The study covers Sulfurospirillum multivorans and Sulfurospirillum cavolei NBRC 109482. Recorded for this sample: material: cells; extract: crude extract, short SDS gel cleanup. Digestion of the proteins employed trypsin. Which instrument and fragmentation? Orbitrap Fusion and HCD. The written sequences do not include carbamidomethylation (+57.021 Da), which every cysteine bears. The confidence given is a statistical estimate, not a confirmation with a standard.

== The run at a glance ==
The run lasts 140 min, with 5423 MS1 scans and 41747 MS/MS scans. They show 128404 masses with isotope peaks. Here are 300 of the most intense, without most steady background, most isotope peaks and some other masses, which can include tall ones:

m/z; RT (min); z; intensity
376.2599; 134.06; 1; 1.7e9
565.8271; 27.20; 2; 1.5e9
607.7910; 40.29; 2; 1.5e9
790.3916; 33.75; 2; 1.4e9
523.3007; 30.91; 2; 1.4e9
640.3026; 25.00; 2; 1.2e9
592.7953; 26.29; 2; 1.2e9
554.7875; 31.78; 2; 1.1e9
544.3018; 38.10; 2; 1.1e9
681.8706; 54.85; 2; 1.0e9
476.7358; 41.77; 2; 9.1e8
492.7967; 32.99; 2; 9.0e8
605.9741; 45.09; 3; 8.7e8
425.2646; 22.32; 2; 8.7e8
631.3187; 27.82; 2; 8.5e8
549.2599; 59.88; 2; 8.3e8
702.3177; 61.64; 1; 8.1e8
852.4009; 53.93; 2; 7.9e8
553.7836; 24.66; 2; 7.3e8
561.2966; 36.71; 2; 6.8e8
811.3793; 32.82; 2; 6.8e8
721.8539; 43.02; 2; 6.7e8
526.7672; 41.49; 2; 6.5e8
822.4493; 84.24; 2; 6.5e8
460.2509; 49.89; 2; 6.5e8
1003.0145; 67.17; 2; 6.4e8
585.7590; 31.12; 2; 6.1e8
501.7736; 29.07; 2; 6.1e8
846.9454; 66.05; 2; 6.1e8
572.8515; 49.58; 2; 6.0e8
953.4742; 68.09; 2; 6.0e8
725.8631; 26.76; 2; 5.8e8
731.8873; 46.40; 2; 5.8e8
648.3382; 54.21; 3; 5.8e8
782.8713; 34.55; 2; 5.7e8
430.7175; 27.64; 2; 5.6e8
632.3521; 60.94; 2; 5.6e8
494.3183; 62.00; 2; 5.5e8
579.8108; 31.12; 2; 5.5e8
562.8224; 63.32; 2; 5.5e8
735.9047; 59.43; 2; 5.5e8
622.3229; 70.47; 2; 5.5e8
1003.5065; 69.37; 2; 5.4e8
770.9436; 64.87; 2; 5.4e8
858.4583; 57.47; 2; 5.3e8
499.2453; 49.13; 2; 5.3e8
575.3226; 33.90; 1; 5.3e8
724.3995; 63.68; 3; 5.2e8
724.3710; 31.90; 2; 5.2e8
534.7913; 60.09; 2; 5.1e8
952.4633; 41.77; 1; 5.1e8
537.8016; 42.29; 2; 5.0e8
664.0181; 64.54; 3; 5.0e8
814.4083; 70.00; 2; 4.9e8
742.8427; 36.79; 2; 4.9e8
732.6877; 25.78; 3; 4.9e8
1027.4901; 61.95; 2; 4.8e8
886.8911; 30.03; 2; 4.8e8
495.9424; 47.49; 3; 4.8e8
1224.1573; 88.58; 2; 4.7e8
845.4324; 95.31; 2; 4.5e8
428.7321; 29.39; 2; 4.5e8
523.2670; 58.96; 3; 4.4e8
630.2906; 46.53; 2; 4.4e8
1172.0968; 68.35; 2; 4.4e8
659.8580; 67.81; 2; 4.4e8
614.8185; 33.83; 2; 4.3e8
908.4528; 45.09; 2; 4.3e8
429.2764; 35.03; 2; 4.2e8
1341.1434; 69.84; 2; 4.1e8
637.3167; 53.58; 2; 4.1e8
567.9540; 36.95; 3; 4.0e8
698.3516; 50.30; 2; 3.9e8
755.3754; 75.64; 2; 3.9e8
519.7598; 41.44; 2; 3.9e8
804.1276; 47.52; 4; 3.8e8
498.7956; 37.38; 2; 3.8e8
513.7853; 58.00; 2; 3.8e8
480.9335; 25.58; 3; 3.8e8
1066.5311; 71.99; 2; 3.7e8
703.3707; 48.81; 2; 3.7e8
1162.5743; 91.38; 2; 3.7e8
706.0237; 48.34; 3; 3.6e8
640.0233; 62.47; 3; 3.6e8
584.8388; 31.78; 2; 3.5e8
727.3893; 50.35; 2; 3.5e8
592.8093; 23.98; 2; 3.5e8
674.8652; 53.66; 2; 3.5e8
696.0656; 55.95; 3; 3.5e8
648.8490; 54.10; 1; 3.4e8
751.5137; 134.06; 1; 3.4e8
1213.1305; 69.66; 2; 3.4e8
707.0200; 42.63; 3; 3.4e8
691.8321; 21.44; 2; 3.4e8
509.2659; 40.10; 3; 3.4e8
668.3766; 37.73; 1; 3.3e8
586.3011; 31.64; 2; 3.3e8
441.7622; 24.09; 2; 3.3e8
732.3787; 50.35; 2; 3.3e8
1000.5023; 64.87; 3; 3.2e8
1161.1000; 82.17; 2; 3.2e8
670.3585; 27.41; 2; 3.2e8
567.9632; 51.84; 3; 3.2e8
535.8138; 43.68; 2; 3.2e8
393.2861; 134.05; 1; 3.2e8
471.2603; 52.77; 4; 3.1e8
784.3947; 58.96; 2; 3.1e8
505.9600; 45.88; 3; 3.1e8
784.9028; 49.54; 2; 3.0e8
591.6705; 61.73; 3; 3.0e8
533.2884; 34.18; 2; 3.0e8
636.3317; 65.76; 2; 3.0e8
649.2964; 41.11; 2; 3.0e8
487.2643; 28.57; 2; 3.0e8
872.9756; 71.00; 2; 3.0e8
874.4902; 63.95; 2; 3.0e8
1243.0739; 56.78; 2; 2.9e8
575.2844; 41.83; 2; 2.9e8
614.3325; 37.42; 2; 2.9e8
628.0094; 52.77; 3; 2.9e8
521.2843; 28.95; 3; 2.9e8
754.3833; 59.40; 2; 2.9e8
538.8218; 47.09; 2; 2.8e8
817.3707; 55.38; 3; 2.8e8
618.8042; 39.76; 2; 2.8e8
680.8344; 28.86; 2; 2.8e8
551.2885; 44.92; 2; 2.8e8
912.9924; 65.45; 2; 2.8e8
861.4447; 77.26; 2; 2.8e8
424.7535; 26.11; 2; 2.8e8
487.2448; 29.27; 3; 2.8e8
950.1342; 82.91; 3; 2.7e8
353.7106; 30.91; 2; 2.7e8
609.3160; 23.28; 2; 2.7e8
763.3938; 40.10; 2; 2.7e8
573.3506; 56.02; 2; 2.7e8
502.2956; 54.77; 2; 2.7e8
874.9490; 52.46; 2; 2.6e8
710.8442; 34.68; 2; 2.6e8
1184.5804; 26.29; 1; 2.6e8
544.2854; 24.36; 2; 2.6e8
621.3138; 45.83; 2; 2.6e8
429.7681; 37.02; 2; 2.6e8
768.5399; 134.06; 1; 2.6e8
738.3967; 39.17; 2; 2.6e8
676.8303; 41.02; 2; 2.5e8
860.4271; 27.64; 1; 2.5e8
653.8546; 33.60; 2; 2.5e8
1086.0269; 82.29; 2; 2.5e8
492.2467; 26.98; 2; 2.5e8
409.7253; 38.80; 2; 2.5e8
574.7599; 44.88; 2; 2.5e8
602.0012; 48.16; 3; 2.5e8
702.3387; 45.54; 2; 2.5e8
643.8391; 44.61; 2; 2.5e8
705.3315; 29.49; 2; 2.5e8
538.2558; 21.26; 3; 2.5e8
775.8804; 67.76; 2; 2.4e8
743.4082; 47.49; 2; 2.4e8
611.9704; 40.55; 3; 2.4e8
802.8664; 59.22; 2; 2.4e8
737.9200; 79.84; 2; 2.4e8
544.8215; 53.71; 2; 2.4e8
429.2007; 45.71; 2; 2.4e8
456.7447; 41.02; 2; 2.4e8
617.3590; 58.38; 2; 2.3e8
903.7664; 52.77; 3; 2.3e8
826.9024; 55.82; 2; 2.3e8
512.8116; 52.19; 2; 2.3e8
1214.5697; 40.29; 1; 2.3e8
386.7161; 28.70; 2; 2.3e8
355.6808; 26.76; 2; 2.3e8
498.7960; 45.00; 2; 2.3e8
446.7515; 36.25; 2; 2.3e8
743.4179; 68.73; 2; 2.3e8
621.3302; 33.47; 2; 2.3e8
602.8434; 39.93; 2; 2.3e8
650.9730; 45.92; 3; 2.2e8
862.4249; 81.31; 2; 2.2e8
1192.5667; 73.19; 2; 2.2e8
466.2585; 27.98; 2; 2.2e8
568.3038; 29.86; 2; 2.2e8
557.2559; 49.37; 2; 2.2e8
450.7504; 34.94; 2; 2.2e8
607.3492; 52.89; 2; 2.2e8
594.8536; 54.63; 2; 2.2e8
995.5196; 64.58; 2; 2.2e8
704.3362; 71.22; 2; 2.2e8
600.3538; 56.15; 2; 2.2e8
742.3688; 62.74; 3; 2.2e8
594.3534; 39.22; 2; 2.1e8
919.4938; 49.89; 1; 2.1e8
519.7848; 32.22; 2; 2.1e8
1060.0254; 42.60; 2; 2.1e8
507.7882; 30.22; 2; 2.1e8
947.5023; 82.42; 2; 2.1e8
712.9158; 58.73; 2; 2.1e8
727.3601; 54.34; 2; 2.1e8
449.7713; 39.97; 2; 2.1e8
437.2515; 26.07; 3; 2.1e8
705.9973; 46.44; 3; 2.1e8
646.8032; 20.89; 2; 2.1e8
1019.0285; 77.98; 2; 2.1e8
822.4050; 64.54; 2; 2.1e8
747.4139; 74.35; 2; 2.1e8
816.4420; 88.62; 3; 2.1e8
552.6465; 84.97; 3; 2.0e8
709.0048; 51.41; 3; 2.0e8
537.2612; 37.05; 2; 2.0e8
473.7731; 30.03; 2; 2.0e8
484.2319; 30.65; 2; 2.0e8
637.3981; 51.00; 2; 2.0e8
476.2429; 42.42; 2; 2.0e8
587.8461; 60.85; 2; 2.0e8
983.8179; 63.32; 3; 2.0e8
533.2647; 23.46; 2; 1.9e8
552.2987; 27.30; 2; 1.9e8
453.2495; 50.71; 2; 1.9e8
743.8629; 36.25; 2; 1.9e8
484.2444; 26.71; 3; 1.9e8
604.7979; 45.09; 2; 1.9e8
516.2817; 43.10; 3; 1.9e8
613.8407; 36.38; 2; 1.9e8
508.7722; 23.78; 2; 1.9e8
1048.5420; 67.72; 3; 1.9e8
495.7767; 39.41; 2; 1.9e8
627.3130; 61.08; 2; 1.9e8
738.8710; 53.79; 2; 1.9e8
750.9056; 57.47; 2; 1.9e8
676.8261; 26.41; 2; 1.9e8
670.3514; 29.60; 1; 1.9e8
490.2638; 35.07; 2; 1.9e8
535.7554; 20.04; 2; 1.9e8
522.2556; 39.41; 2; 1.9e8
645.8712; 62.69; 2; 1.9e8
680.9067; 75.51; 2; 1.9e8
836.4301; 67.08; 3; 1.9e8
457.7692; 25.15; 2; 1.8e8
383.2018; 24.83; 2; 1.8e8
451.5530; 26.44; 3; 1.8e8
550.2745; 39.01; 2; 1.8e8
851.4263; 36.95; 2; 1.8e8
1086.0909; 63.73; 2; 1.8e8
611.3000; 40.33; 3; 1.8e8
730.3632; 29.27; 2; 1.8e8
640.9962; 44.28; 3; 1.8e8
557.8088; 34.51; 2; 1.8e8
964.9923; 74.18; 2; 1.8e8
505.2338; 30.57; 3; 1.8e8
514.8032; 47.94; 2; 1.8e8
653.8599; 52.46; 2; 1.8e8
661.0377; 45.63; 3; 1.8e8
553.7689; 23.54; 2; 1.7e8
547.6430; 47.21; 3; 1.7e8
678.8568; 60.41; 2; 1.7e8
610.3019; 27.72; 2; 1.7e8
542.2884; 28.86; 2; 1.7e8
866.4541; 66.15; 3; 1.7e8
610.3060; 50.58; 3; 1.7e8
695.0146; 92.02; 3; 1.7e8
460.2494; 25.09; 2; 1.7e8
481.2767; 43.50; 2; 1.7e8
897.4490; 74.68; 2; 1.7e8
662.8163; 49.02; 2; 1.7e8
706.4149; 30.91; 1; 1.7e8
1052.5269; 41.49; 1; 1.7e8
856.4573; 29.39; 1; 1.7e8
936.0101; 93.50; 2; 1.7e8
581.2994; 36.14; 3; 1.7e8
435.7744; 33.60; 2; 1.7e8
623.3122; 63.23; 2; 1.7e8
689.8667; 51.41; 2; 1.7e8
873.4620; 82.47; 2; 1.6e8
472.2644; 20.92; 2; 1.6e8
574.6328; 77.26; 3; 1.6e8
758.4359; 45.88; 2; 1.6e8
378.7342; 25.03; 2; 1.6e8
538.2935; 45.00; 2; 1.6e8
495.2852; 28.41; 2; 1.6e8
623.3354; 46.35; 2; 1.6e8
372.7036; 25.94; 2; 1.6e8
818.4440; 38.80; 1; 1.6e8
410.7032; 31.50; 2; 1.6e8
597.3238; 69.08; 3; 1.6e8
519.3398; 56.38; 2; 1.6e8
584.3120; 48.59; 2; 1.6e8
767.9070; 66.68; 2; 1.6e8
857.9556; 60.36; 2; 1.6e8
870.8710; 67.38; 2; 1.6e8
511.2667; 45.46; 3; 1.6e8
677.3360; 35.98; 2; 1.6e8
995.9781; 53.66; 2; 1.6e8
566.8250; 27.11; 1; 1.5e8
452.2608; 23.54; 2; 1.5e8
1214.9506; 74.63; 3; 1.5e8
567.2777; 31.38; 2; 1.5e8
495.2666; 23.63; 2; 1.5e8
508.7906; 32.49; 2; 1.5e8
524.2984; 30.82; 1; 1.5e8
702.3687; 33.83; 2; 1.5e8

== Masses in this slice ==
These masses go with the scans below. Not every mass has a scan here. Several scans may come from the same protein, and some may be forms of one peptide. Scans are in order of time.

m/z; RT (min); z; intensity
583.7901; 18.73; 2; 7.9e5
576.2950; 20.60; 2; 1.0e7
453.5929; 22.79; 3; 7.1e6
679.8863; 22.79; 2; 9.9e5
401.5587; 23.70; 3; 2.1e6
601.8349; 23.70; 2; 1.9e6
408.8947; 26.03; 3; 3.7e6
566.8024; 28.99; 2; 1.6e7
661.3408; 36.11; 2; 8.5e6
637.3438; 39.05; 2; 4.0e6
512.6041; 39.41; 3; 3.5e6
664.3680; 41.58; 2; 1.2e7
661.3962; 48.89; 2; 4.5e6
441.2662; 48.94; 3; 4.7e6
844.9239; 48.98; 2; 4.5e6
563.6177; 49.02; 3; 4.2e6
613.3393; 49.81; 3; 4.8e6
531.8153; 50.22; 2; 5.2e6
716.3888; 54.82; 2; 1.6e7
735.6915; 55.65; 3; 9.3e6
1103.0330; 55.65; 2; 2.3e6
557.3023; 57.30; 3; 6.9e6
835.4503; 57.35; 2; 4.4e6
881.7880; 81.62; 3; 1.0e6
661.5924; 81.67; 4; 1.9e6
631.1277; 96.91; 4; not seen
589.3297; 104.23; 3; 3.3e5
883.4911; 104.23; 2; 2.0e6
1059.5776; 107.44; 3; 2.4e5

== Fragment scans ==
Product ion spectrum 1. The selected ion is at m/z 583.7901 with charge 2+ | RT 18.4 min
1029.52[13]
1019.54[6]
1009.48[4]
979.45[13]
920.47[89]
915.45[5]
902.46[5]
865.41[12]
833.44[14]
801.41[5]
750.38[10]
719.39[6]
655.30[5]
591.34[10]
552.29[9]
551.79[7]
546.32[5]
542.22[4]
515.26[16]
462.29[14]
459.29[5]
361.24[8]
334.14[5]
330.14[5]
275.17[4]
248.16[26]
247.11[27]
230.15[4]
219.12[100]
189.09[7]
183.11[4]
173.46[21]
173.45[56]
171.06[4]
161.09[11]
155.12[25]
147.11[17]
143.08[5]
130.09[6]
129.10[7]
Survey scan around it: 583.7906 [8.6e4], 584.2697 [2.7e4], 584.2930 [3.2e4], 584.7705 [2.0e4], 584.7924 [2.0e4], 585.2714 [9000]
Peak assignments:
- a2, 219.12
- y8, 920.47
- b2, 247.11
- y2, 248.16
- y1, 147.11
- y7, 833.44
- y4, 462.29
- y5, 591.34
- y3, 361.24
- y1-H2O, 129.10
- parent-CH4SO²⁺, 551.79
- y9, 1019.54
- y1-NH3, 130.09
- y6, 719.39
- b3, 334.14
- y8-H2O, 902.46
- int SNQ, 330.14
- b2-CH4SO, 183.11
- y2-H2O, 230.15
Match: M(ox)VSNQETITK (prob. 0.99)

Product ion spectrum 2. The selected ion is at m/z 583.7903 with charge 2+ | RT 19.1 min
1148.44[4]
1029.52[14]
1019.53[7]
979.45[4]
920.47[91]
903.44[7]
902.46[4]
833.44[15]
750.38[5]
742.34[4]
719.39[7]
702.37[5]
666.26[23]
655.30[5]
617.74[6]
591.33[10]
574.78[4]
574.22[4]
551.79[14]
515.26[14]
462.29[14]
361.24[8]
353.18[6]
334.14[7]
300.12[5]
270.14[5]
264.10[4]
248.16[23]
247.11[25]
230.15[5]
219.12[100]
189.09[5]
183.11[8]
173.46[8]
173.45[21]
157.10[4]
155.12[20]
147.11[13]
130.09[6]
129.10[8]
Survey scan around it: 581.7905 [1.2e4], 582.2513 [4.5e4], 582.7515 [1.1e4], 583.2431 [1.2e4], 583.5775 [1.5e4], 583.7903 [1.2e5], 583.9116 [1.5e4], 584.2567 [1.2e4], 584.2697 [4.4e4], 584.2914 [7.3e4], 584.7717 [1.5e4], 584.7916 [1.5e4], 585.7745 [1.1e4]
Same precursor as scan 1. Recurring here: that scan's y2, y3, y4, y5, y6, y7, y8 and y9.
Peak assignments:
- a2, 219.12
- y8, 920.47
- b2, 247.11
- y2, 248.16
- y7, 833.44
- parent-CH4SO²⁺, 551.79
- y4, 462.29
- y1, 147.11
- y5, 591.33
- b2-CH4SO, 183.11
- y1-H2O, 129.10
- y3, 361.24
- y9, 1019.53
- b3, 334.14
- y6, 719.39
- y8-NH3, 903.44
- y1-NH3, 130.09
- y2-H2O, 230.15
- b3-CH4SO, 270.14
- y6-NH3, 702.37
- y8-H2O, 902.46
- parent-H2O²⁺, 574.78
- b7-CH4SO, 742.34
Match: M(ox)VSNQETITK (prob. 0.99)

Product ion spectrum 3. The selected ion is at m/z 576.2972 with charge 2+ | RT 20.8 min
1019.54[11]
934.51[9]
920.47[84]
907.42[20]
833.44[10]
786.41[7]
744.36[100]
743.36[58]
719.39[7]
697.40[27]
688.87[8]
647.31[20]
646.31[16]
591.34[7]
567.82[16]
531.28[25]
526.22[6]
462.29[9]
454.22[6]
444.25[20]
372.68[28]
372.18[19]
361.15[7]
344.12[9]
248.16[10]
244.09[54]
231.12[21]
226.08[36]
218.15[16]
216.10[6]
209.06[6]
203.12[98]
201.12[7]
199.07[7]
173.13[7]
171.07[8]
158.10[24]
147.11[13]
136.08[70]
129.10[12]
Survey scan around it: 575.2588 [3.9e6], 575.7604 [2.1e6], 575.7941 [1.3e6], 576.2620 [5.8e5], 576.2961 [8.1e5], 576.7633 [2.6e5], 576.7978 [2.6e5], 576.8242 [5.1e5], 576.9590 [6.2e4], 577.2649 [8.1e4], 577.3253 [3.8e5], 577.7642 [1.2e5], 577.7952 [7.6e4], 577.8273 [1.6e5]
Peak assignments:
- a2, 203.12
- y8, 920.47
- b2, 231.12
- y1, 147.11
- y1-H2O, 129.10
- y9, 1019.54
- y2, 248.16
- y7, 833.44
- y4, 462.29
- y5, 591.34
- y6, 719.39
Match: MVSNQETITK as its M+1 isotope (prob. 0.99)

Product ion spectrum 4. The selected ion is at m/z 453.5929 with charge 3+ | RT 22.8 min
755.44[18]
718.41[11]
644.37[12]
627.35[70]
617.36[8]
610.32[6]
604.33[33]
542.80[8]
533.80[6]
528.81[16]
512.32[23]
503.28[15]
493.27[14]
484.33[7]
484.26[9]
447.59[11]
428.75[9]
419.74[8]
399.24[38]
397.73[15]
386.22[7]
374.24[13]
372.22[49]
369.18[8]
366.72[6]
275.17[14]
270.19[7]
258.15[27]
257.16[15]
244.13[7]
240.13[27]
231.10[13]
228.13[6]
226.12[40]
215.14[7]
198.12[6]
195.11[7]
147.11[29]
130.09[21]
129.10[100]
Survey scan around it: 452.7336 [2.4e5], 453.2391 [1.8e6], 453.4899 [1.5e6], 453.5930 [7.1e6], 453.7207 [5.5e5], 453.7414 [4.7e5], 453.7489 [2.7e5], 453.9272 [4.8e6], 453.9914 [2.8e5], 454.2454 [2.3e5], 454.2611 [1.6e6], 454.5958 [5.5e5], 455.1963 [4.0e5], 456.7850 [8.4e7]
Peak assignments:
- y1-H2O, 129.10
- b5, 627.35
- b3, 399.24
- y5, 604.33
- y1, 147.11
- y2-NH3, 258.15
- b4, 512.32
- y1-NH3, 130.09
- b6, 755.44
- y4, 503.28
- y2-H2O, 257.16
- y2, 275.17
- b8²⁺, 493.27
- int TE, 231.10
- y3, 374.24
- parent-H2O³⁺, 447.59
- b7²⁺, 428.75
- b8-H2O²⁺, 484.26
- b7-H2O²⁺, 419.74
- b9²⁺, 542.80
- b2, 270.19
- a4, 484.33
- int DK, 244.13
- y6²⁺, 366.72
- int VQ, 228.13
- b5-NH3, 610.32
- b9-H2O²⁺, 533.80
Match: RIELDKTEVQK (prob. 0.99)

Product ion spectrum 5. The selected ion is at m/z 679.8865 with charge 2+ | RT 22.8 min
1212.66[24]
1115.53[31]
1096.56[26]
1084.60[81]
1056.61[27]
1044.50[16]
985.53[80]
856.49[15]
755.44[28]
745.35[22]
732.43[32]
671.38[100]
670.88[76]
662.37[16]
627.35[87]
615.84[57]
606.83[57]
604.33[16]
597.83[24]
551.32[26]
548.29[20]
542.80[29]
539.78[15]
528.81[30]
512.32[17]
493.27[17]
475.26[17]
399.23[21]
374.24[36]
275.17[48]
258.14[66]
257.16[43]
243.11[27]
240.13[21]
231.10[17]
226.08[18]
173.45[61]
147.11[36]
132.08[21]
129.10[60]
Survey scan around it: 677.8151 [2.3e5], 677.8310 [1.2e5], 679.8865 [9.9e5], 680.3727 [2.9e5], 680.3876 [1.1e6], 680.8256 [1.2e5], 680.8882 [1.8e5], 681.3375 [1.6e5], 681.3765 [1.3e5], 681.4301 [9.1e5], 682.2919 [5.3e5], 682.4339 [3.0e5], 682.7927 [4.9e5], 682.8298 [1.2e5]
The same neutral mass as scan 4, in a different charge state and at about the same time. Shared peaks include that scan's b5, b6, b8²⁺, b9²⁺, y1, y2, y3 and y5.
Peak assignments:
- parent-NH3²⁺, 671.38
- b5, 627.35
- b9, 1084.60
- b8, 985.53
- parent-H2O²⁺, 670.88
- y2-NH3, 258.14
- y1-H2O, 129.10
- b10²⁺, 606.83
- y2, 275.17
- y2-H2O, 257.16
- y1, 147.11
- y3, 374.24
- y6, 732.43
- b9²⁺, 542.80
- b6, 755.44
- a9, 1056.61
- b10, 1212.66
- b10-H2O²⁺, 597.83
- b3, 399.23
- b4, 512.32
- b8²⁺, 493.27
- int TE, 231.10
- y5, 604.33
- b7, 856.49
Match: RIELDKTEVQK (prob. 0.99)

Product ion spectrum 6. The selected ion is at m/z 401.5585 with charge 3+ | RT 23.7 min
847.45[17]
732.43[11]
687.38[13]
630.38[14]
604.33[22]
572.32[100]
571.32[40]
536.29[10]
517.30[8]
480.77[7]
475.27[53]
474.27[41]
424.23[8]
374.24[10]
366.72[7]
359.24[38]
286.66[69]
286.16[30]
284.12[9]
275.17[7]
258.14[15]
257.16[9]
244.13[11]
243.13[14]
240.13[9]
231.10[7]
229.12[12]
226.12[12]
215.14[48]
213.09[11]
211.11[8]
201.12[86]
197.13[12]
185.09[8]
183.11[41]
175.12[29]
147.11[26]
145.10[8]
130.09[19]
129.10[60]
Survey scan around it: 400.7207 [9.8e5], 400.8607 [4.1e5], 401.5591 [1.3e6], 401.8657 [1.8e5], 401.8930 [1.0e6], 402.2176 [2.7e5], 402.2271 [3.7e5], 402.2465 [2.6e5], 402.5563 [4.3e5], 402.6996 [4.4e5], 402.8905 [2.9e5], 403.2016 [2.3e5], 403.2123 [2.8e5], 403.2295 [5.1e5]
Compared with scan 4, this peptide measures about 156.10 Da lighter. The peaks in common include that scan's y1, y2, y3, y5 and y6²⁺. Moved by the same mass: scan 4's b3 to 243.13 (b2 here).
Peak assignments:
- y1-H2O, 129.10
- a2, 215.14
- y1, 147.11
- y5, 604.33
- y1-NH3, 130.09
- y7, 847.45
- y2-NH3, 258.14
- b2, 243.13
- y6, 732.43
- y3, 374.24
- y9-H2O²⁺, 536.29
- y2-H2O, 257.16
- y7²⁺, 424.23
- y8²⁺, 480.77
- y2, 275.17
- y6²⁺, 366.72
Match: IELDKTEVQK (prob. 0.99)

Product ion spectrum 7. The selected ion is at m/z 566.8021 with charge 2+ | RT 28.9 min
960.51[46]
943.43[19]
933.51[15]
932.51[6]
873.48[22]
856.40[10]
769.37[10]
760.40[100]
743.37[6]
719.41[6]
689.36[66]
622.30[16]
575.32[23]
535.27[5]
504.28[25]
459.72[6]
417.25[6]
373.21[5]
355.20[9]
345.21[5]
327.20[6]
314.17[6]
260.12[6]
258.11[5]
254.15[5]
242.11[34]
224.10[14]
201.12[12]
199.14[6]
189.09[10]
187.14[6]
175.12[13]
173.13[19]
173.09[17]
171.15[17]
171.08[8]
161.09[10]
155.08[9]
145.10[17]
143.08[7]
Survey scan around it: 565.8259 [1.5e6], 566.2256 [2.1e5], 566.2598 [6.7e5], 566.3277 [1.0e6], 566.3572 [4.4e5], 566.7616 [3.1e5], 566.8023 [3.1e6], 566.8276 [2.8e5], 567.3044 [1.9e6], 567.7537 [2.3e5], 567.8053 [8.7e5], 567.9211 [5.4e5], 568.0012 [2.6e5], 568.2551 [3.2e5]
Peak assignments:
- y7, 760.40
- y6, 689.36
- y9, 960.51
- b3-H2O, 242.11
- y4, 504.28
- y5, 575.32
- y8, 873.48
- int SL-CO, 173.13
- b2, 173.09
- a2, 145.10
- y1, 175.12
- int SL, 201.12
- b4-H2O, 355.20
- b2-H2O, 155.08
- b3, 260.12
- y3, 417.25
- y7-NH3, 743.37
- a4, 345.21
- b4, 373.21
Match: ATSLANASLER (prob. 0.99)
Probably co-isolated: STSSFSCLSR, 2+, precursor 566.26. Ions: b2 189.09, y4 535.27, y5 622.30, y6 769.37, y7 856.40, y8 943.43

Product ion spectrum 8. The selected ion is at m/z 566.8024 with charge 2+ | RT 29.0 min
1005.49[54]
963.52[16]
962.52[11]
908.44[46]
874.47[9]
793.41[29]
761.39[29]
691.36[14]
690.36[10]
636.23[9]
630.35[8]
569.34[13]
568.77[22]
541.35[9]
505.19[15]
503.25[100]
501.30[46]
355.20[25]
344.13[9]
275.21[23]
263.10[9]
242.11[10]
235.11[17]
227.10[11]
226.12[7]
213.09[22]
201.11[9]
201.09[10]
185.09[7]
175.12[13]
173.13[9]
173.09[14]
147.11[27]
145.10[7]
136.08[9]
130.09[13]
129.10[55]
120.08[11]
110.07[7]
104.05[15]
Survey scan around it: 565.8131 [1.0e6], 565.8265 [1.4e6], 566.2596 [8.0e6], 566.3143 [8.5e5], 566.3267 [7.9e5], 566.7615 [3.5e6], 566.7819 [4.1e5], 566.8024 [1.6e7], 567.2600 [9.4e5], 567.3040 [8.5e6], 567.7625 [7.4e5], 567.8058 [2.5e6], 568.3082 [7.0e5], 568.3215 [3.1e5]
Peak assignments:
- b4-H2O, 355.20
- b2, 173.09
- y1, 175.12
- b3-H2O, 242.11
- a2, 145.10
Match: ATSLANASLER (prob. 0.60)

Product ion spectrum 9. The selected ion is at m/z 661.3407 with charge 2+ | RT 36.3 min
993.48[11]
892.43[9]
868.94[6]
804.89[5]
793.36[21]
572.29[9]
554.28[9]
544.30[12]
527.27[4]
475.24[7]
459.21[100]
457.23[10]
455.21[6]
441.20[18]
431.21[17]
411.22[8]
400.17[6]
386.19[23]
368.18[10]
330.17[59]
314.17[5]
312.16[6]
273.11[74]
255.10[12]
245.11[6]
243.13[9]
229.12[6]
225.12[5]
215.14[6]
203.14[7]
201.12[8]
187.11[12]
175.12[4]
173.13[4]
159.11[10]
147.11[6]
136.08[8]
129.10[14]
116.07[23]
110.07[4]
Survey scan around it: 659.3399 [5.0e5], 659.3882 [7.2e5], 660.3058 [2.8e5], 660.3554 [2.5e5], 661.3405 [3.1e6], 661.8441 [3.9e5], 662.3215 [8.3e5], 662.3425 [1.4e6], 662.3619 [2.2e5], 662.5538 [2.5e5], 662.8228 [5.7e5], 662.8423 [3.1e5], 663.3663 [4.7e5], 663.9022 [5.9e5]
Peak assignments:
- y7, 793.36
- y9, 993.48
- y8, 892.43
- b4-H2O, 411.22
- a2, 201.12
- b2, 229.12
- y1, 175.12
Match: IDVTVSCGVSQR as its M+1 isotope (prob. 0.80)

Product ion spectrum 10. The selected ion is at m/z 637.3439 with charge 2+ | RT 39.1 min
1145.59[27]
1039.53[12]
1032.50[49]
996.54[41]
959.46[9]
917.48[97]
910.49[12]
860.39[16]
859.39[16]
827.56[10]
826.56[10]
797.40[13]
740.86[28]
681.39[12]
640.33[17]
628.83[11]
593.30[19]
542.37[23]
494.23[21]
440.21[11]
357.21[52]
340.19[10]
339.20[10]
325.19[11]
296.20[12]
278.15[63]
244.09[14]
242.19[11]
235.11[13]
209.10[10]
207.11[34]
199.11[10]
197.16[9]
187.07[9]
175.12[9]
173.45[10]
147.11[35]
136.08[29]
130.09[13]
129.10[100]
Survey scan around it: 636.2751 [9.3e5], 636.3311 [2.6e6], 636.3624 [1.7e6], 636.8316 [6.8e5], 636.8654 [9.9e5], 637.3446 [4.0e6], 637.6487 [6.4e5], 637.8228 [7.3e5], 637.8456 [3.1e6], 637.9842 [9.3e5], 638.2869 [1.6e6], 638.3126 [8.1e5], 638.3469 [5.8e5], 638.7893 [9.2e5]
Peak assignments:
- y1-H2O, 129.10
- y8, 917.48
- y2, 278.15
- b3, 357.21
- y9, 1032.50
- b9, 996.54
- y1, 147.11
- y10, 1145.59
- y4, 494.23
- y5, 593.30
- int PNIVTD, 640.33
- y1-NH3, 130.09
- b6, 681.39
- parent-NH3²⁺, 628.83
- b2, 242.19
- int PNI, 325.19
- int LDPN, 440.21
- b3-NH3, 340.19
- b3-H2O, 339.20
Match: KLDPNIVTDMK (prob. 0.99)

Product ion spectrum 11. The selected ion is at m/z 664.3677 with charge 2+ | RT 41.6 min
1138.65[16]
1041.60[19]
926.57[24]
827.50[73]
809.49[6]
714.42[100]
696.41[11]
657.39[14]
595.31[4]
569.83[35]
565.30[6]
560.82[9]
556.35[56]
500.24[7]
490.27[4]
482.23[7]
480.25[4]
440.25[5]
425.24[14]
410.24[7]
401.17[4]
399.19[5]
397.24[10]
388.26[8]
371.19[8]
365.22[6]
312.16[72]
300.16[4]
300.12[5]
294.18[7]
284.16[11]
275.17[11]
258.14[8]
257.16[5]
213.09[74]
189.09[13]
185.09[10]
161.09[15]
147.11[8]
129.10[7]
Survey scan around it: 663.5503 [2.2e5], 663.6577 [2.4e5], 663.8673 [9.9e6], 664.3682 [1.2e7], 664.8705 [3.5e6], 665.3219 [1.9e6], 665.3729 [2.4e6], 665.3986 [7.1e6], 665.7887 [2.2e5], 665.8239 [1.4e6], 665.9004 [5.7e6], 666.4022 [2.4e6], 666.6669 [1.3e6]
Peak assignments:
- y7, 714.42
- int PD, 213.09
- y8, 827.50
- int PDV, 312.16
- y5, 556.35
- y11²⁺, 569.83
- y9, 926.57
- y10, 1041.60
- y11, 1138.65
- a2, 161.09
- y6, 657.39
- int PDVL, 425.24
- b2, 189.09
- y2, 275.17
- y7-H2O, 696.41
- int SP, 185.09
- y11-H2O²⁺, 560.82
- y1, 147.11
- a3, 258.14
- y3, 388.26
- y1-H2O, 129.10
- b5-H2O, 482.23
- b5, 500.24
- int PALQ, 410.24
- y8-H2O, 809.49
- int SPD, 300.12
- y2-H2O, 257.16
- int SPDV, 399.19
- b4, 401.17
- b6-H2O, 595.31
Match: TSPDVLGTPALQK as its M+1 isotope (prob. 0.99)

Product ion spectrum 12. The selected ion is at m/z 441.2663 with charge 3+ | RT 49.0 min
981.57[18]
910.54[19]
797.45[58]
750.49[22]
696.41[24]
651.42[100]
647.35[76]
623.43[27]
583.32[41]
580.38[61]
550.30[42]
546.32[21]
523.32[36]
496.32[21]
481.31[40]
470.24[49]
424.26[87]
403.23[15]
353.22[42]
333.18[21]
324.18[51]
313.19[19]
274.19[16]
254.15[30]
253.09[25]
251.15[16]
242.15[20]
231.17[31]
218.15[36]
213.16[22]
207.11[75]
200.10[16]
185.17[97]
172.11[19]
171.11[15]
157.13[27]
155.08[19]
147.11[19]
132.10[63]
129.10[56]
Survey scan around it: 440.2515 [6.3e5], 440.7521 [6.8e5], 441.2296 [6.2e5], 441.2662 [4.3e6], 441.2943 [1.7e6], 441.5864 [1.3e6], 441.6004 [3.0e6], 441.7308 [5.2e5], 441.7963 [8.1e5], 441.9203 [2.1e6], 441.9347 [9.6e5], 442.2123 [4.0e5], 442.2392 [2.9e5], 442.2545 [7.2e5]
Peak assignments:
- a2, 185.17
- y7, 797.45
- y1-H2O, 129.10
- y4, 470.24
- y5, 583.32
- y2, 218.15
- y6, 696.41
- b2, 213.16
- y10-H2O²⁺, 546.32
- y3, 333.18
- y1, 147.11
- y8, 910.54
- int LQA, 313.19
- y9, 981.57
Match: VLQAITLLHDAK (prob. 0.99)

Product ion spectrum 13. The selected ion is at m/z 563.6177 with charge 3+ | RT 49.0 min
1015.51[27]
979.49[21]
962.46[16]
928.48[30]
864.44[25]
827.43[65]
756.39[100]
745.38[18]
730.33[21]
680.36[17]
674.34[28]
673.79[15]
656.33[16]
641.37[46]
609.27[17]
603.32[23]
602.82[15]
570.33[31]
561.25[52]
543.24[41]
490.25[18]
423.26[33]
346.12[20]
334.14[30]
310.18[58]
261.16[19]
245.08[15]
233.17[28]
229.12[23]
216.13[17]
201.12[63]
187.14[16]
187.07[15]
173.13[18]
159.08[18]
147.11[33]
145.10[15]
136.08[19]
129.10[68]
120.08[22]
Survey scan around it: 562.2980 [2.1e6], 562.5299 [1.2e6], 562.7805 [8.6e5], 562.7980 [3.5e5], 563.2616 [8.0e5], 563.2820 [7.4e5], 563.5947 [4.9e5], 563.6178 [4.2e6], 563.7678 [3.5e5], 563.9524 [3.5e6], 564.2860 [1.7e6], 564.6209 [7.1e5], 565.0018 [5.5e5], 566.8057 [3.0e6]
Peak assignments:
- y6, 756.39
- y1-H2O, 129.10
- y7, 827.43
- int LS, 201.12
- y2, 310.18
- b5, 561.25
- y5, 641.37
- b5-H2O, 543.24
- y3, 423.26
- y1, 147.11
- y4, 570.33
- int DAF, 334.14
- y8, 928.48
- int FL-CO, 233.17
- b6, 674.34
- y9, 1015.51
- immonium F, 120.08
- int DET, 346.12
- int FL, 261.16
- immonium Y, 136.08
- int AD-CO, 159.08
- int LS-CO, 173.13
- b2, 216.13
- b6-H2O, 656.33
- int DE, 245.08
- int AD, 187.07
Match: SKDETLSTADAFLYK (prob. 0.99)

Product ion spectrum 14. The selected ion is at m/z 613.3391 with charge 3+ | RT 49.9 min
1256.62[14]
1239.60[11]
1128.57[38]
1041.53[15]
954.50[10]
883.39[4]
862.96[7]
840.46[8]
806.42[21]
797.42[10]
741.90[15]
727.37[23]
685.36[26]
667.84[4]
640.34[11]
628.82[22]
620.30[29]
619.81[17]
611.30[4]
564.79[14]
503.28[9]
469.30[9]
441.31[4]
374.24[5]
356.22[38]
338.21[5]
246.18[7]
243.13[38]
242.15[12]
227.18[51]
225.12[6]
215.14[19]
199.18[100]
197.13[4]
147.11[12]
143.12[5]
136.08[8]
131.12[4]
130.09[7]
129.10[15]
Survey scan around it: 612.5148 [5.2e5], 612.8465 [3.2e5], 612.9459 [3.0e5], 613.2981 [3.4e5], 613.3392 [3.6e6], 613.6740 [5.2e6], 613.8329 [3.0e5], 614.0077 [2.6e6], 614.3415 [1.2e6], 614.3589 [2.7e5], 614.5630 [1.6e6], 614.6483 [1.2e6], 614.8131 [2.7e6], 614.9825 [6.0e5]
Peak assignments:
- a2, 199.18
- b2, 227.18
- y10, 1128.57
- b3, 356.22
- int LE, 243.13
- y11-NH3²⁺, 620.30
- y12²⁺, 685.36
- y6, 727.37
- y11²⁺, 628.82
- y14²⁺, 806.42
- int LE-CO, 215.14
- y11-H2O²⁺, 619.81
- y13²⁺, 741.90
- y9, 1041.53
- y1-H2O, 129.10
- y11, 1256.62
- y10²⁺, 564.79
- int IQ, 242.15
- y1, 147.11
- y11-NH3, 1239.60
- y5, 640.34
- y14-H2O²⁺, 797.42
- y8, 954.50
- b4, 469.30
- y4, 503.28
- y7, 840.46
- y2, 246.18
- y1-NH3, 130.09
- y15²⁺, 862.96
- int LE-H2O, 225.12
- b3-H2O, 338.21
- y3, 374.24
- a4, 441.31
Match: LLELIQSSNLSHEQVK (prob. 0.99)

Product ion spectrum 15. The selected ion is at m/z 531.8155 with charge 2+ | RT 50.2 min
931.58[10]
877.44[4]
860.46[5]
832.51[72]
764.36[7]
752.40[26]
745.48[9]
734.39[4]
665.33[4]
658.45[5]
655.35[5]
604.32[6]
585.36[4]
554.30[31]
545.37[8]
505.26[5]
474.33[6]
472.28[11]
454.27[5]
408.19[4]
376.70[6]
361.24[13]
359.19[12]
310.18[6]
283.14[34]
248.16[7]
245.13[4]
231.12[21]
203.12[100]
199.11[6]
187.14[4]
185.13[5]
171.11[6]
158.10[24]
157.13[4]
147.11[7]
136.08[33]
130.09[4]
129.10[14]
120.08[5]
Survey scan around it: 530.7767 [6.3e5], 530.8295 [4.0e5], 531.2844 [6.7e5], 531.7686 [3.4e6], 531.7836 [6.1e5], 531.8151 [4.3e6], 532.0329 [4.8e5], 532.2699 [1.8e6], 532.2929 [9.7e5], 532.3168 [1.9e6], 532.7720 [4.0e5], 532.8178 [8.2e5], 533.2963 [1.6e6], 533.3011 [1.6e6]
Peak assignments:
- a2, 203.12
- y8, 832.51
- b2, 231.12
- y1-H2O, 129.10
- y3, 361.24
- int SSLA, 359.19
- y9, 931.58
- y7, 745.48
- y5, 545.37
- y1, 147.11
- y2, 248.16
- y4, 474.33
- int LA, 185.13
- y6, 658.45
- int LA-CO, 157.13
- y1-NH3, 130.09
Match: MVSSLAILTK (prob. 0.99)
Probably co-isolated: FYPTPFYK, 2+, precursor 531.77. Ions: y2 310.18, b3 408.19, y4 554.30, y5 655.35, y6 752.40

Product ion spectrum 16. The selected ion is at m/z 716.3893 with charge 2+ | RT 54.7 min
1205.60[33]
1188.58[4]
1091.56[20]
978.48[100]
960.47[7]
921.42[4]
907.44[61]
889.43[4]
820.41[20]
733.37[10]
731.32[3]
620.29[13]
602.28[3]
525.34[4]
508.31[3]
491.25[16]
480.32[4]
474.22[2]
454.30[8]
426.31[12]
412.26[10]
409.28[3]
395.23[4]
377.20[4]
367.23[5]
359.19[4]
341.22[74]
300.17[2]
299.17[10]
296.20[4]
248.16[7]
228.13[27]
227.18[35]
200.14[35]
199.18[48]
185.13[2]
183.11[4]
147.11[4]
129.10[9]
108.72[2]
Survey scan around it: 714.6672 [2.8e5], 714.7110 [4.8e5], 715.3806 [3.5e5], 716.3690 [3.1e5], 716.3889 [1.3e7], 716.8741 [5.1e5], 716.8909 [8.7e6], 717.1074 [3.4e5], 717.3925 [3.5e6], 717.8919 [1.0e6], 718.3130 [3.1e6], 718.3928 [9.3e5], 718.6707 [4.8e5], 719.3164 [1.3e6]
Peak assignments:
- y9, 978.48
- b3, 341.22
- y8, 907.44
- a2, 199.18
- b2, 227.18
- int LN-CO, 200.14
- y11, 1205.60
- int LN, 228.13
- y10, 1091.56
- y7, 820.41
- y4, 491.25
- y5, 620.29
- a4, 426.31
- y6, 733.37
- int LNIA, 412.26
- int NIA, 299.17
- y1-H2O, 129.10
- b4, 454.30
- y2, 248.16
- y9-H2O, 960.47
- y11-NH3, 1188.58
- y1, 147.11
- b5, 525.34
- y3, 377.20
- y3-H2O, 359.19
- y8-H2O, 889.43
- y5-H2O, 602.28
- b5-NH3, 508.31
- y4-NH3, 474.22
- int IA, 185.13
Match: LLNIASSLENETK (prob. 0.99)

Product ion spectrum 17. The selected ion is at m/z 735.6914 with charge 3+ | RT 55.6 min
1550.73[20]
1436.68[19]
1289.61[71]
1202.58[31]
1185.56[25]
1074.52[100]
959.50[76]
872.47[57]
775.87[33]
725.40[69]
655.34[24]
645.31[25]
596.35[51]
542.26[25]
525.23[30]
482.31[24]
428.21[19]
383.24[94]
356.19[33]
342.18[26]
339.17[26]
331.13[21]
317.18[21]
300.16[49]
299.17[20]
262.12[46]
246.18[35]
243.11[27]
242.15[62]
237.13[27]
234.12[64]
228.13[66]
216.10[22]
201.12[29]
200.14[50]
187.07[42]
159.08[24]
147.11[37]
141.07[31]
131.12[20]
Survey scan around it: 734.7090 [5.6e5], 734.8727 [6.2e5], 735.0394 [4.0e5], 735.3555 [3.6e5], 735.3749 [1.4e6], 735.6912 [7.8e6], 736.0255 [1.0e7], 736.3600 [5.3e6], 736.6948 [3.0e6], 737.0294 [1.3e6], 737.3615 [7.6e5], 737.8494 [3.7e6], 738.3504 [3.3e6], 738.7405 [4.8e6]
Peak assignments:
- y9, 1074.52
- y3, 383.24
- y8, 959.50
- y11, 1289.61
- y6, 725.40
- int NI, 228.13
- int NF-CO, 234.12
- int LQ, 242.15
- y7, 872.47
- y5, 596.35
- int NI-CO, 200.14
- b3, 300.16
- int NF, 262.12
- b2, 187.07
- y1, 147.11
- y2, 246.18
- int LQN, 356.19
- y13²⁺, 775.87
- y10, 1202.58
- b5-NH3, 525.23
- int VH, 237.13
- int QN, 243.11
- int NIN, 342.18
- b5, 542.26
- y11²⁺, 645.31
- y10-NH3, 1185.56
- a2, 159.08
- b6, 655.34
- y4, 482.31
- int SQ, 216.10
- int SQD, 331.13
- y13, 1550.73
- b4, 428.21
- y12, 1436.68
Match: ADLQNINFSQDSFENVHVK (prob. 0.99)

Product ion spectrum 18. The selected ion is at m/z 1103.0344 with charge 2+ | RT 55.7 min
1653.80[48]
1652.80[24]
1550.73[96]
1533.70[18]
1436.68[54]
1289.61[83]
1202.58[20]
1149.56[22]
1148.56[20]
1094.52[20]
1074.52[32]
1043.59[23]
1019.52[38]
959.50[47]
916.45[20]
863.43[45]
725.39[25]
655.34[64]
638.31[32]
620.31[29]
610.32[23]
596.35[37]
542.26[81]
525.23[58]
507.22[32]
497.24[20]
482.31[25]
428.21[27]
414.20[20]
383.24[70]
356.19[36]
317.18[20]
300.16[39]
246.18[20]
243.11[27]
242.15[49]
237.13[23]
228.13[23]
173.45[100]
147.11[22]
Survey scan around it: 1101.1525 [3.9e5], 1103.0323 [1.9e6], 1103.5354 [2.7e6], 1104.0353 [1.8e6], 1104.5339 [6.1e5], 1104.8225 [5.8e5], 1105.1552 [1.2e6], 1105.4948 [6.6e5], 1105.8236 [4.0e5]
Same neutral mass as scan 17, in a different charge state and at about the same time. Shared peaks include that scan's y5, y6, y8, y9, y10, y11, y12 and y13.
Peak assignments:
- y13, 1550.73
- y11, 1289.61
- b5, 542.26
- y3, 383.24
- b6, 655.34
- b5-NH3, 525.23
- y12, 1436.68
- int LQ, 242.15
- y8, 959.50
- b3, 300.16
- y5, 596.35
- int LQN, 356.19
- y9, 1074.52
- b6-NH3, 638.31
- b4, 428.21
- int QN, 243.11
- y6, 725.39
- y4, 482.31
- int VH, 237.13
- int NI, 228.13
- y1, 147.11
- y10, 1202.58
- b8, 916.45
- parent-NH3²⁺, 1094.52
- y2, 246.18
- y13-NH3, 1533.70
Match: ADLQNINFSQDSFENVHVK (prob. 0.99)

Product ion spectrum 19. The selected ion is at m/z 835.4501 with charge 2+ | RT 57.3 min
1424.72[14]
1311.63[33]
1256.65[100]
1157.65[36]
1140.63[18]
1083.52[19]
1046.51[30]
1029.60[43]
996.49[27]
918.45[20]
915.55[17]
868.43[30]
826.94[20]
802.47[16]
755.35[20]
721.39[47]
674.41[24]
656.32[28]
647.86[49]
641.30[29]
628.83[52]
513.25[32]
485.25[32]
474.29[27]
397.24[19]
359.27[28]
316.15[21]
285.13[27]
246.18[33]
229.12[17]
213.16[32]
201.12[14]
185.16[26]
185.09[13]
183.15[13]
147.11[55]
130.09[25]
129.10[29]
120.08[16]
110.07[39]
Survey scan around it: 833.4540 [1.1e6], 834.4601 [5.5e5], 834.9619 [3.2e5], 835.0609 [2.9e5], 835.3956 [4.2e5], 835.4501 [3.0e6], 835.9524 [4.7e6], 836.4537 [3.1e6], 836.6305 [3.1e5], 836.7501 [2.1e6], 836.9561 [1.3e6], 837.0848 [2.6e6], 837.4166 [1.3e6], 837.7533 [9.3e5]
Peak assignments:
- y1, 147.11
- y11²⁺, 647.86
- y12²⁺, 721.39
- y9, 1029.60
- immonium H, 110.07
- y10, 1157.65
- y2, 246.18
- b11, 1311.63
- a4, 485.25
- int LV, 213.16
- b4, 513.25
- b7, 868.43
- b5, 641.30
- y1-H2O, 129.10
- b11²⁺, 656.32
- y3, 359.27
- b8, 996.49
- int FH, 285.13
- y4, 474.29
- int LV-CO, 185.16
- y1-NH3, 130.09
- y6, 674.41
- int SID, 316.15
- b6, 755.35
- parent-NH3²⁺, 826.94
- b9, 1083.52
- y10-NH3, 1140.63
- y8, 915.55
- b2, 229.12
- immonium F, 120.08
- y7, 802.47
- a2, 201.12
- b12, 1424.72
Match: LDFHQNLQSIDLVK (prob. 0.99)

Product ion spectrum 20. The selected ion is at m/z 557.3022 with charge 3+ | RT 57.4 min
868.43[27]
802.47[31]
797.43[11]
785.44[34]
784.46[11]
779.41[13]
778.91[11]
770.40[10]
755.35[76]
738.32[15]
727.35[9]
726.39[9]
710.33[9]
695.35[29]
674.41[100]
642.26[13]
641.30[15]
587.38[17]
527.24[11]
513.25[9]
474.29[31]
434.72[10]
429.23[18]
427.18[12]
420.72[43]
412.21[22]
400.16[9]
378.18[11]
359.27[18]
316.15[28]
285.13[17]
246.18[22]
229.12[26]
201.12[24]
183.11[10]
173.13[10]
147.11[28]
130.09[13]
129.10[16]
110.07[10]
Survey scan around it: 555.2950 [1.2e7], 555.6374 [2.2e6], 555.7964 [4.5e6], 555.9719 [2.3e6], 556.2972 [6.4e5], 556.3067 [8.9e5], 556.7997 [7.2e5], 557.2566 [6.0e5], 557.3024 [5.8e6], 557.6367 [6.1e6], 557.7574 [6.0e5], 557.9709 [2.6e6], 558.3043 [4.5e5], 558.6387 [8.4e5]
The same neutral mass as scan 19, in a different charge state and at about the same time. The peaks in common include that scan's b6, b7, y1, y2, y3, y4, y6 and y7.
Peak assignments:
- y6, 674.41
- b6, 755.35
- y7-NH3, 785.44
- y4, 474.29
- y7, 802.47
- int SID, 316.15
- y1, 147.11
- b7, 868.43
- b2, 229.12
- a2, 201.12
- y2, 246.18
- int SIDL, 429.23
- y3, 359.27
- int FH, 285.13
- y5, 587.38
- y1-H2O, 129.10
- b5, 641.30
- b6-NH3, 738.32
- y1-NH3, 130.09
- y13²⁺+i, 779.41
- int FHQN, 527.24
- y13²⁺, 778.91
- b6²⁺, 378.18
- y7-H2O, 784.46
- y13-NH3²⁺, 770.40
- immonium H, 110.07
- b7²⁺, 434.72
- int DFH, 400.16
- b4, 513.25
- a6, 727.35
Match: LDFHQNLQSIDLVK (prob. 0.99)

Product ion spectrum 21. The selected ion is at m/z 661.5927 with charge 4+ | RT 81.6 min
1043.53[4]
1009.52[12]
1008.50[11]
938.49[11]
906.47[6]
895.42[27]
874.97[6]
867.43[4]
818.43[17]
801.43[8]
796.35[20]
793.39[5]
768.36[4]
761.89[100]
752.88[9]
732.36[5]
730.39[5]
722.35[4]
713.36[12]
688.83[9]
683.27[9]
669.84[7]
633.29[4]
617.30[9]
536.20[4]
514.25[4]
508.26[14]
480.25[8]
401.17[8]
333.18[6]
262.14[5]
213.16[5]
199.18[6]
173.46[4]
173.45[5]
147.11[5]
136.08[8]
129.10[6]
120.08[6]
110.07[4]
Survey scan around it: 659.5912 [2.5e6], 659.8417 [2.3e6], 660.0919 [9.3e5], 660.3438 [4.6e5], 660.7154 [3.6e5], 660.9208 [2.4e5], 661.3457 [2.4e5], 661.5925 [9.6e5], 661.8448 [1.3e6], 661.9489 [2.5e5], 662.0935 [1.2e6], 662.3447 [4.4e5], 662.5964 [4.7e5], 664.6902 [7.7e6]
Peak assignments:
- y14²⁺, 761.89
- b8, 895.42
- b7, 796.35
- y15²⁺, 818.43
- y14³⁺, 508.26
- y13²⁺, 713.36
- y9, 1009.52
- y8, 938.49
- b9, 1008.50
- y5, 617.30
- b6, 683.27
- y14-H2O²⁺, 752.88
- y7, 801.43
- immonium Y, 136.08
- int PSTD, 401.17
- y4, 480.25
- y12²⁺, 669.84
- immonium F, 120.08
- y16²⁺, 874.97
- y3, 333.18
- y1-H2O, 129.10
- int LV, 213.16
- y6, 730.39
- y2, 262.14
- y1, 147.11
- a8, 867.43
- a7, 768.36
- int PSTDL, 514.25
- b5, 536.20
- immonium H, 110.07
Match: YGGEEFLVILPSTDLAHAIHFADK (prob. 0.99)

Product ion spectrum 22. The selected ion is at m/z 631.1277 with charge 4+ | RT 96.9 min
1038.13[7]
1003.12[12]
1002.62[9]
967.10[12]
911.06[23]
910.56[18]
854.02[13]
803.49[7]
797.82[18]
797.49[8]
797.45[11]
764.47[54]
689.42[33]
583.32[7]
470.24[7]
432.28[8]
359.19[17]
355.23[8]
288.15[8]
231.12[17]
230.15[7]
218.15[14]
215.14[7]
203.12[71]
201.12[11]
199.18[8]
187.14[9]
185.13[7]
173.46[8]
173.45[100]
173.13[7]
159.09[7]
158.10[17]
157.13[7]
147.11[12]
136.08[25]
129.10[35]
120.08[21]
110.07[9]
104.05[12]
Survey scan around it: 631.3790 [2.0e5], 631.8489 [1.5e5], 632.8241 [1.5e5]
Compared with scan 12, the neutral mass is about 1199.70 Da heavier. Recurring here: scan 12's y1, y2, y4, y5 and y7.
Peak assignments:
- a2, 203.12
- y21³⁺, 764.47
- y1-H2O, 129.10
- y16²⁺+i, 911.06
- y22³⁺+i, 797.82
- y16²⁺, 910.56
- int SSLA, 359.19
- b2, 231.12
- y2, 218.15
- y15²⁺, 854.02
- y1, 147.11
- y18²⁺+i, 1003.12
- immonium M, 104.05
- y17²⁺, 967.10
- y2-NH3, 201.12
- y7, 797.45
- immonium H, 110.07
- y18²⁺, 1002.62
- int LT-CO, 187.14
- int SSL, 288.15
- y22³⁺, 797.49
- y14²⁺, 803.49
- y4, 470.24
- int LT, 215.14
- int LA-CO, 157.13
- y5, 583.32
- int TK, 230.15
- int LA, 185.13
Match: MVSSLAILTKRVLQAITLLHDAK (prob. 0.99)

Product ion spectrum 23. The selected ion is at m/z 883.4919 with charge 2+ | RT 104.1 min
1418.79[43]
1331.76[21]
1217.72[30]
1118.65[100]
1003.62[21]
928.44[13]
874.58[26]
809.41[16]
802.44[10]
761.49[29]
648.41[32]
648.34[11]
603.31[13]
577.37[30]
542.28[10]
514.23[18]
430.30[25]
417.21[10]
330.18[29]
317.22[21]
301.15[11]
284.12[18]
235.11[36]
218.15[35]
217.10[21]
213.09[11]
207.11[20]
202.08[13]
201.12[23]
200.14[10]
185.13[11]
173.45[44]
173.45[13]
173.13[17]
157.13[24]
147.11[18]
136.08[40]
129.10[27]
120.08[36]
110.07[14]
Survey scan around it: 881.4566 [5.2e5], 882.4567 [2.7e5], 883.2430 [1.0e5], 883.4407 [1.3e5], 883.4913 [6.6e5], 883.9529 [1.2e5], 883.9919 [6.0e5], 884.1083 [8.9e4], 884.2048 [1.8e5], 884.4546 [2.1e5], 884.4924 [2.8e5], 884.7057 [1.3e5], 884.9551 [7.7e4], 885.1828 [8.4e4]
Peak assignments:
- y10, 1118.65
- y13, 1418.79
- immonium F, 120.08
- b2, 235.11
- y2, 218.15
- y6, 648.41
- y5, 577.37
- y11, 1217.72
- b3-H2O, 330.18
- y7, 761.49
- y1-H2O, 129.10
- y8, 874.58
- y4, 430.30
- int LA-CO, 157.13
- y2-NH3, 201.12
- y9, 1003.62
- y3, 317.22
- b2-H2O, 217.10
- y12, 1331.76
- a2, 207.11
- y1, 147.11
- int SN, 202.08
- int SNV, 301.15
- int LA, 185.13
- b6, 648.34
- y2-H2O, 200.14
- b4-H2O, 417.21
Match: FSISNVDELLAFLVAK (prob. 0.99)

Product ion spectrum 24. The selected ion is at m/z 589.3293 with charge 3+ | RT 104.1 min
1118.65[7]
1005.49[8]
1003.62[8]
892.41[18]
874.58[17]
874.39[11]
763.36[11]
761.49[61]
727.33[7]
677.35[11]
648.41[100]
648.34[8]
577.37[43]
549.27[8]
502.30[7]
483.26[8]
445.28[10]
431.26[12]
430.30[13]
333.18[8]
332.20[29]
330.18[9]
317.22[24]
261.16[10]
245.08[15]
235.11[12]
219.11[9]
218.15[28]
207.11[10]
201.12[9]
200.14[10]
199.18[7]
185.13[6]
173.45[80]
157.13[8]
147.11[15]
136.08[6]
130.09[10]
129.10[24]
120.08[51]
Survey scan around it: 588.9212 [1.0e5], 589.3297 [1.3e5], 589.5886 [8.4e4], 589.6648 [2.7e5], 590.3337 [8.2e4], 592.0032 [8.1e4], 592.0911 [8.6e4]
Same neutral mass as scan 23, in a different charge state and at about the same time. Recurring here: scan 23's y3, y4, y5, y6, y7, y8, y9 and y10.
Peak assignments:
- y6, 648.41
- y7, 761.49
- immonium F, 120.08
- y5, 577.37
- int LAF, 332.20
- y2, 218.15
- y3, 317.22
- y1-H2O, 129.10
- b8, 892.41
- y8, 874.58
- int DE, 245.08
- y1, 147.11
- y4, 430.30
- b2, 235.11
- int AFLV, 431.26
- b7, 763.36
- b8-H2O, 874.39
- a2, 207.11
- y2-H2O, 200.14
- y1-NH3, 130.09
- int LLAF, 445.28
- int FL, 261.16
- y2-NH3, 201.12
- int AF, 219.11
- b3-H2O, 330.18
- y9, 1003.62
- b9, 1005.49
- int LA-CO, 157.13
- b6, 648.34
- b5, 549.27
- y10, 1118.65
- int LA, 185.13
Match: FSISNVDELLAFLVAK (prob. 0.99)

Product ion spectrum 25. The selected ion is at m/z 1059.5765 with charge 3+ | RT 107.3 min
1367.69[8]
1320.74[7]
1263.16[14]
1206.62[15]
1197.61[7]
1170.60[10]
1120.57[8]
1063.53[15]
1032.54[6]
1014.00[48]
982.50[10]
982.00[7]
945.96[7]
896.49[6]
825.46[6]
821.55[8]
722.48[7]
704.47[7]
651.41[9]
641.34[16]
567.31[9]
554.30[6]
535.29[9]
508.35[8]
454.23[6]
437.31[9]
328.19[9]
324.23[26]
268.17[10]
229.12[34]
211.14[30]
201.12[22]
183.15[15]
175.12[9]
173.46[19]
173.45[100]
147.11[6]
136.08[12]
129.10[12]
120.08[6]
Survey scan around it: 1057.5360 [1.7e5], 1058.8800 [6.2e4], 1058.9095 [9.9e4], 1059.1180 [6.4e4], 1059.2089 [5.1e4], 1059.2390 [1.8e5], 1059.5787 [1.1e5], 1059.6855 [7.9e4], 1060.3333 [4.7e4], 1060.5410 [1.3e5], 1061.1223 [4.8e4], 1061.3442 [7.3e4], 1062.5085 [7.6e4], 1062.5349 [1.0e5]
Peak assignments:
- y19²⁺, 1014.00
- b2, 229.12
- int PLI, 324.23
- a2, 201.12
- y5, 641.34
- y20²⁺, 1063.53
- y19-CH4SO²⁺+i, 982.50
- y22²⁺, 1170.60
- int PLII, 437.31
- y1, 175.12
- b3, 328.19
- b6, 651.41
- y12, 1367.69
- int PLIIA, 508.35
- y23-NH3²⁺, 1197.61
- y19-CH4SO²⁺, 982.00
- y8, 896.49
- y4, 554.30
- y7, 825.46
Match: DIVPLIIATLVPSIASGM(ox)NDELAAISHELR as its M+2 isotope (prob. 0.85)

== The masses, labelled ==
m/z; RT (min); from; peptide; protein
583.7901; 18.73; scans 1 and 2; M(ox)VSNQETITK; diguanylate cyclase (A0AA86DYP5)
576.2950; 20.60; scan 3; MVSNQETITK as its M+1 isotope; diguanylate cyclase (A0AA86DYP5)
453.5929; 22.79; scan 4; RIELDKTEVQK; diguanylate cyclase (A0AA86DYP5)
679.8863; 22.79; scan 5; RIELDKTEVQK; diguanylate cyclase (A0AA86DYP5)
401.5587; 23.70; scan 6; IELDKTEVQK; diguanylate cyclase (A0AA86DYP5)
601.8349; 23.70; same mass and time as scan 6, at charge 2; IELDKTEVQK; diguanylate cyclase (A0AA86DYP5)
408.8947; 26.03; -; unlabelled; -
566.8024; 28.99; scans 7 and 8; ATSLANASLER; diguanylate cyclase (A0AA86DYP5)
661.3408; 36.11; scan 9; IDVTVSCGVSQR as its M+1 isotope (uncertain); diguanylate cyclase (A0AA86DYP5), if the peptide is right
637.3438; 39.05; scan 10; KLDPNIVTDMK; diguanylate cyclase (A0AA86DYP5)
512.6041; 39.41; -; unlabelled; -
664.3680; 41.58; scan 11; TSPDVLGTPALQK as its M+1 isotope; diguanylate cyclase (A0AA86DYP5)
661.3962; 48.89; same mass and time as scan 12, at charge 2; VLQAITLLHDAK; diguanylate cyclase (A0AA86DYP5)
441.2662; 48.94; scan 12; VLQAITLLHDAK; diguanylate cyclase (A0AA86DYP5)
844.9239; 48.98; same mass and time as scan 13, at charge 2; SKDETLSTADAFLYK; diguanylate cyclase (A0AA86DYP5)
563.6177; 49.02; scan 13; SKDETLSTADAFLYK; diguanylate cyclase (A0AA86DYP5)
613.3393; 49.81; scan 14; LLELIQSSNLSHEQVK; diguanylate cyclase (A0AA86DYP5)
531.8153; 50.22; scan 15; MVSSLAILTK; diguanylate cyclase (A0AA86DYP5)
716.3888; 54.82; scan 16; LLNIASSLENETK; diguanylate cyclase (A0AA86DYP5)
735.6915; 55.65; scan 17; ADLQNINFSQDSFENVHVK; diguanylate cyclase (A0AA86DYP5)
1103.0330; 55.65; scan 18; ADLQNINFSQDSFENVHVK; diguanylate cyclase (A0AA86DYP5)
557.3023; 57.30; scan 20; LDFHQNLQSIDLVK; diguanylate cyclase (A0AA86DYP5)
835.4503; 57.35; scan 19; LDFHQNLQSIDLVK; diguanylate cyclase (A0AA86DYP5)
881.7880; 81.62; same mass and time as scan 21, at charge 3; YGGEEFLVILPSTDLAHAIHFADK; diguanylate cyclase (A0AA86DYP5)
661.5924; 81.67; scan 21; YGGEEFLVILPSTDLAHAIHFADK; diguanylate cyclase (A0AA86DYP5)
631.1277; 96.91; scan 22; MVSSLAILTKRVLQAITLLHDAK; diguanylate cyclase (A0AA86DYP5)
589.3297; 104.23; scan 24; FSISNVDELLAFLVAK; diguanylate cyclase (A0AA86DYP5)
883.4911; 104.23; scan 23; FSISNVDELLAFLVAK; diguanylate cyclase (A0AA86DYP5)
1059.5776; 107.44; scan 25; DIVPLIIATLVPSIASGM(ox)NDELAAISHELR as its M+2 isotope; diguanylate cyclase (A0AA86DYP5)

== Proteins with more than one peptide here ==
- Scans 1, 2, 3, 4, 5, 6, 7, 10, 11, 12, 13, 14, 15, 16, 17, 18, 19, 20, 21, 22, 23, 24 and 25: 17 peptides of diguanylate cyclase (SMUL_2255, A0AA86DYP5). These scans cover residues 55-65, 67-82, 94-141, 192-234, 243-253, 269-284, 288-319, 325-334, 431-454 and 487-501 of its 514 residues. Scans 8 and 9 may belong here too.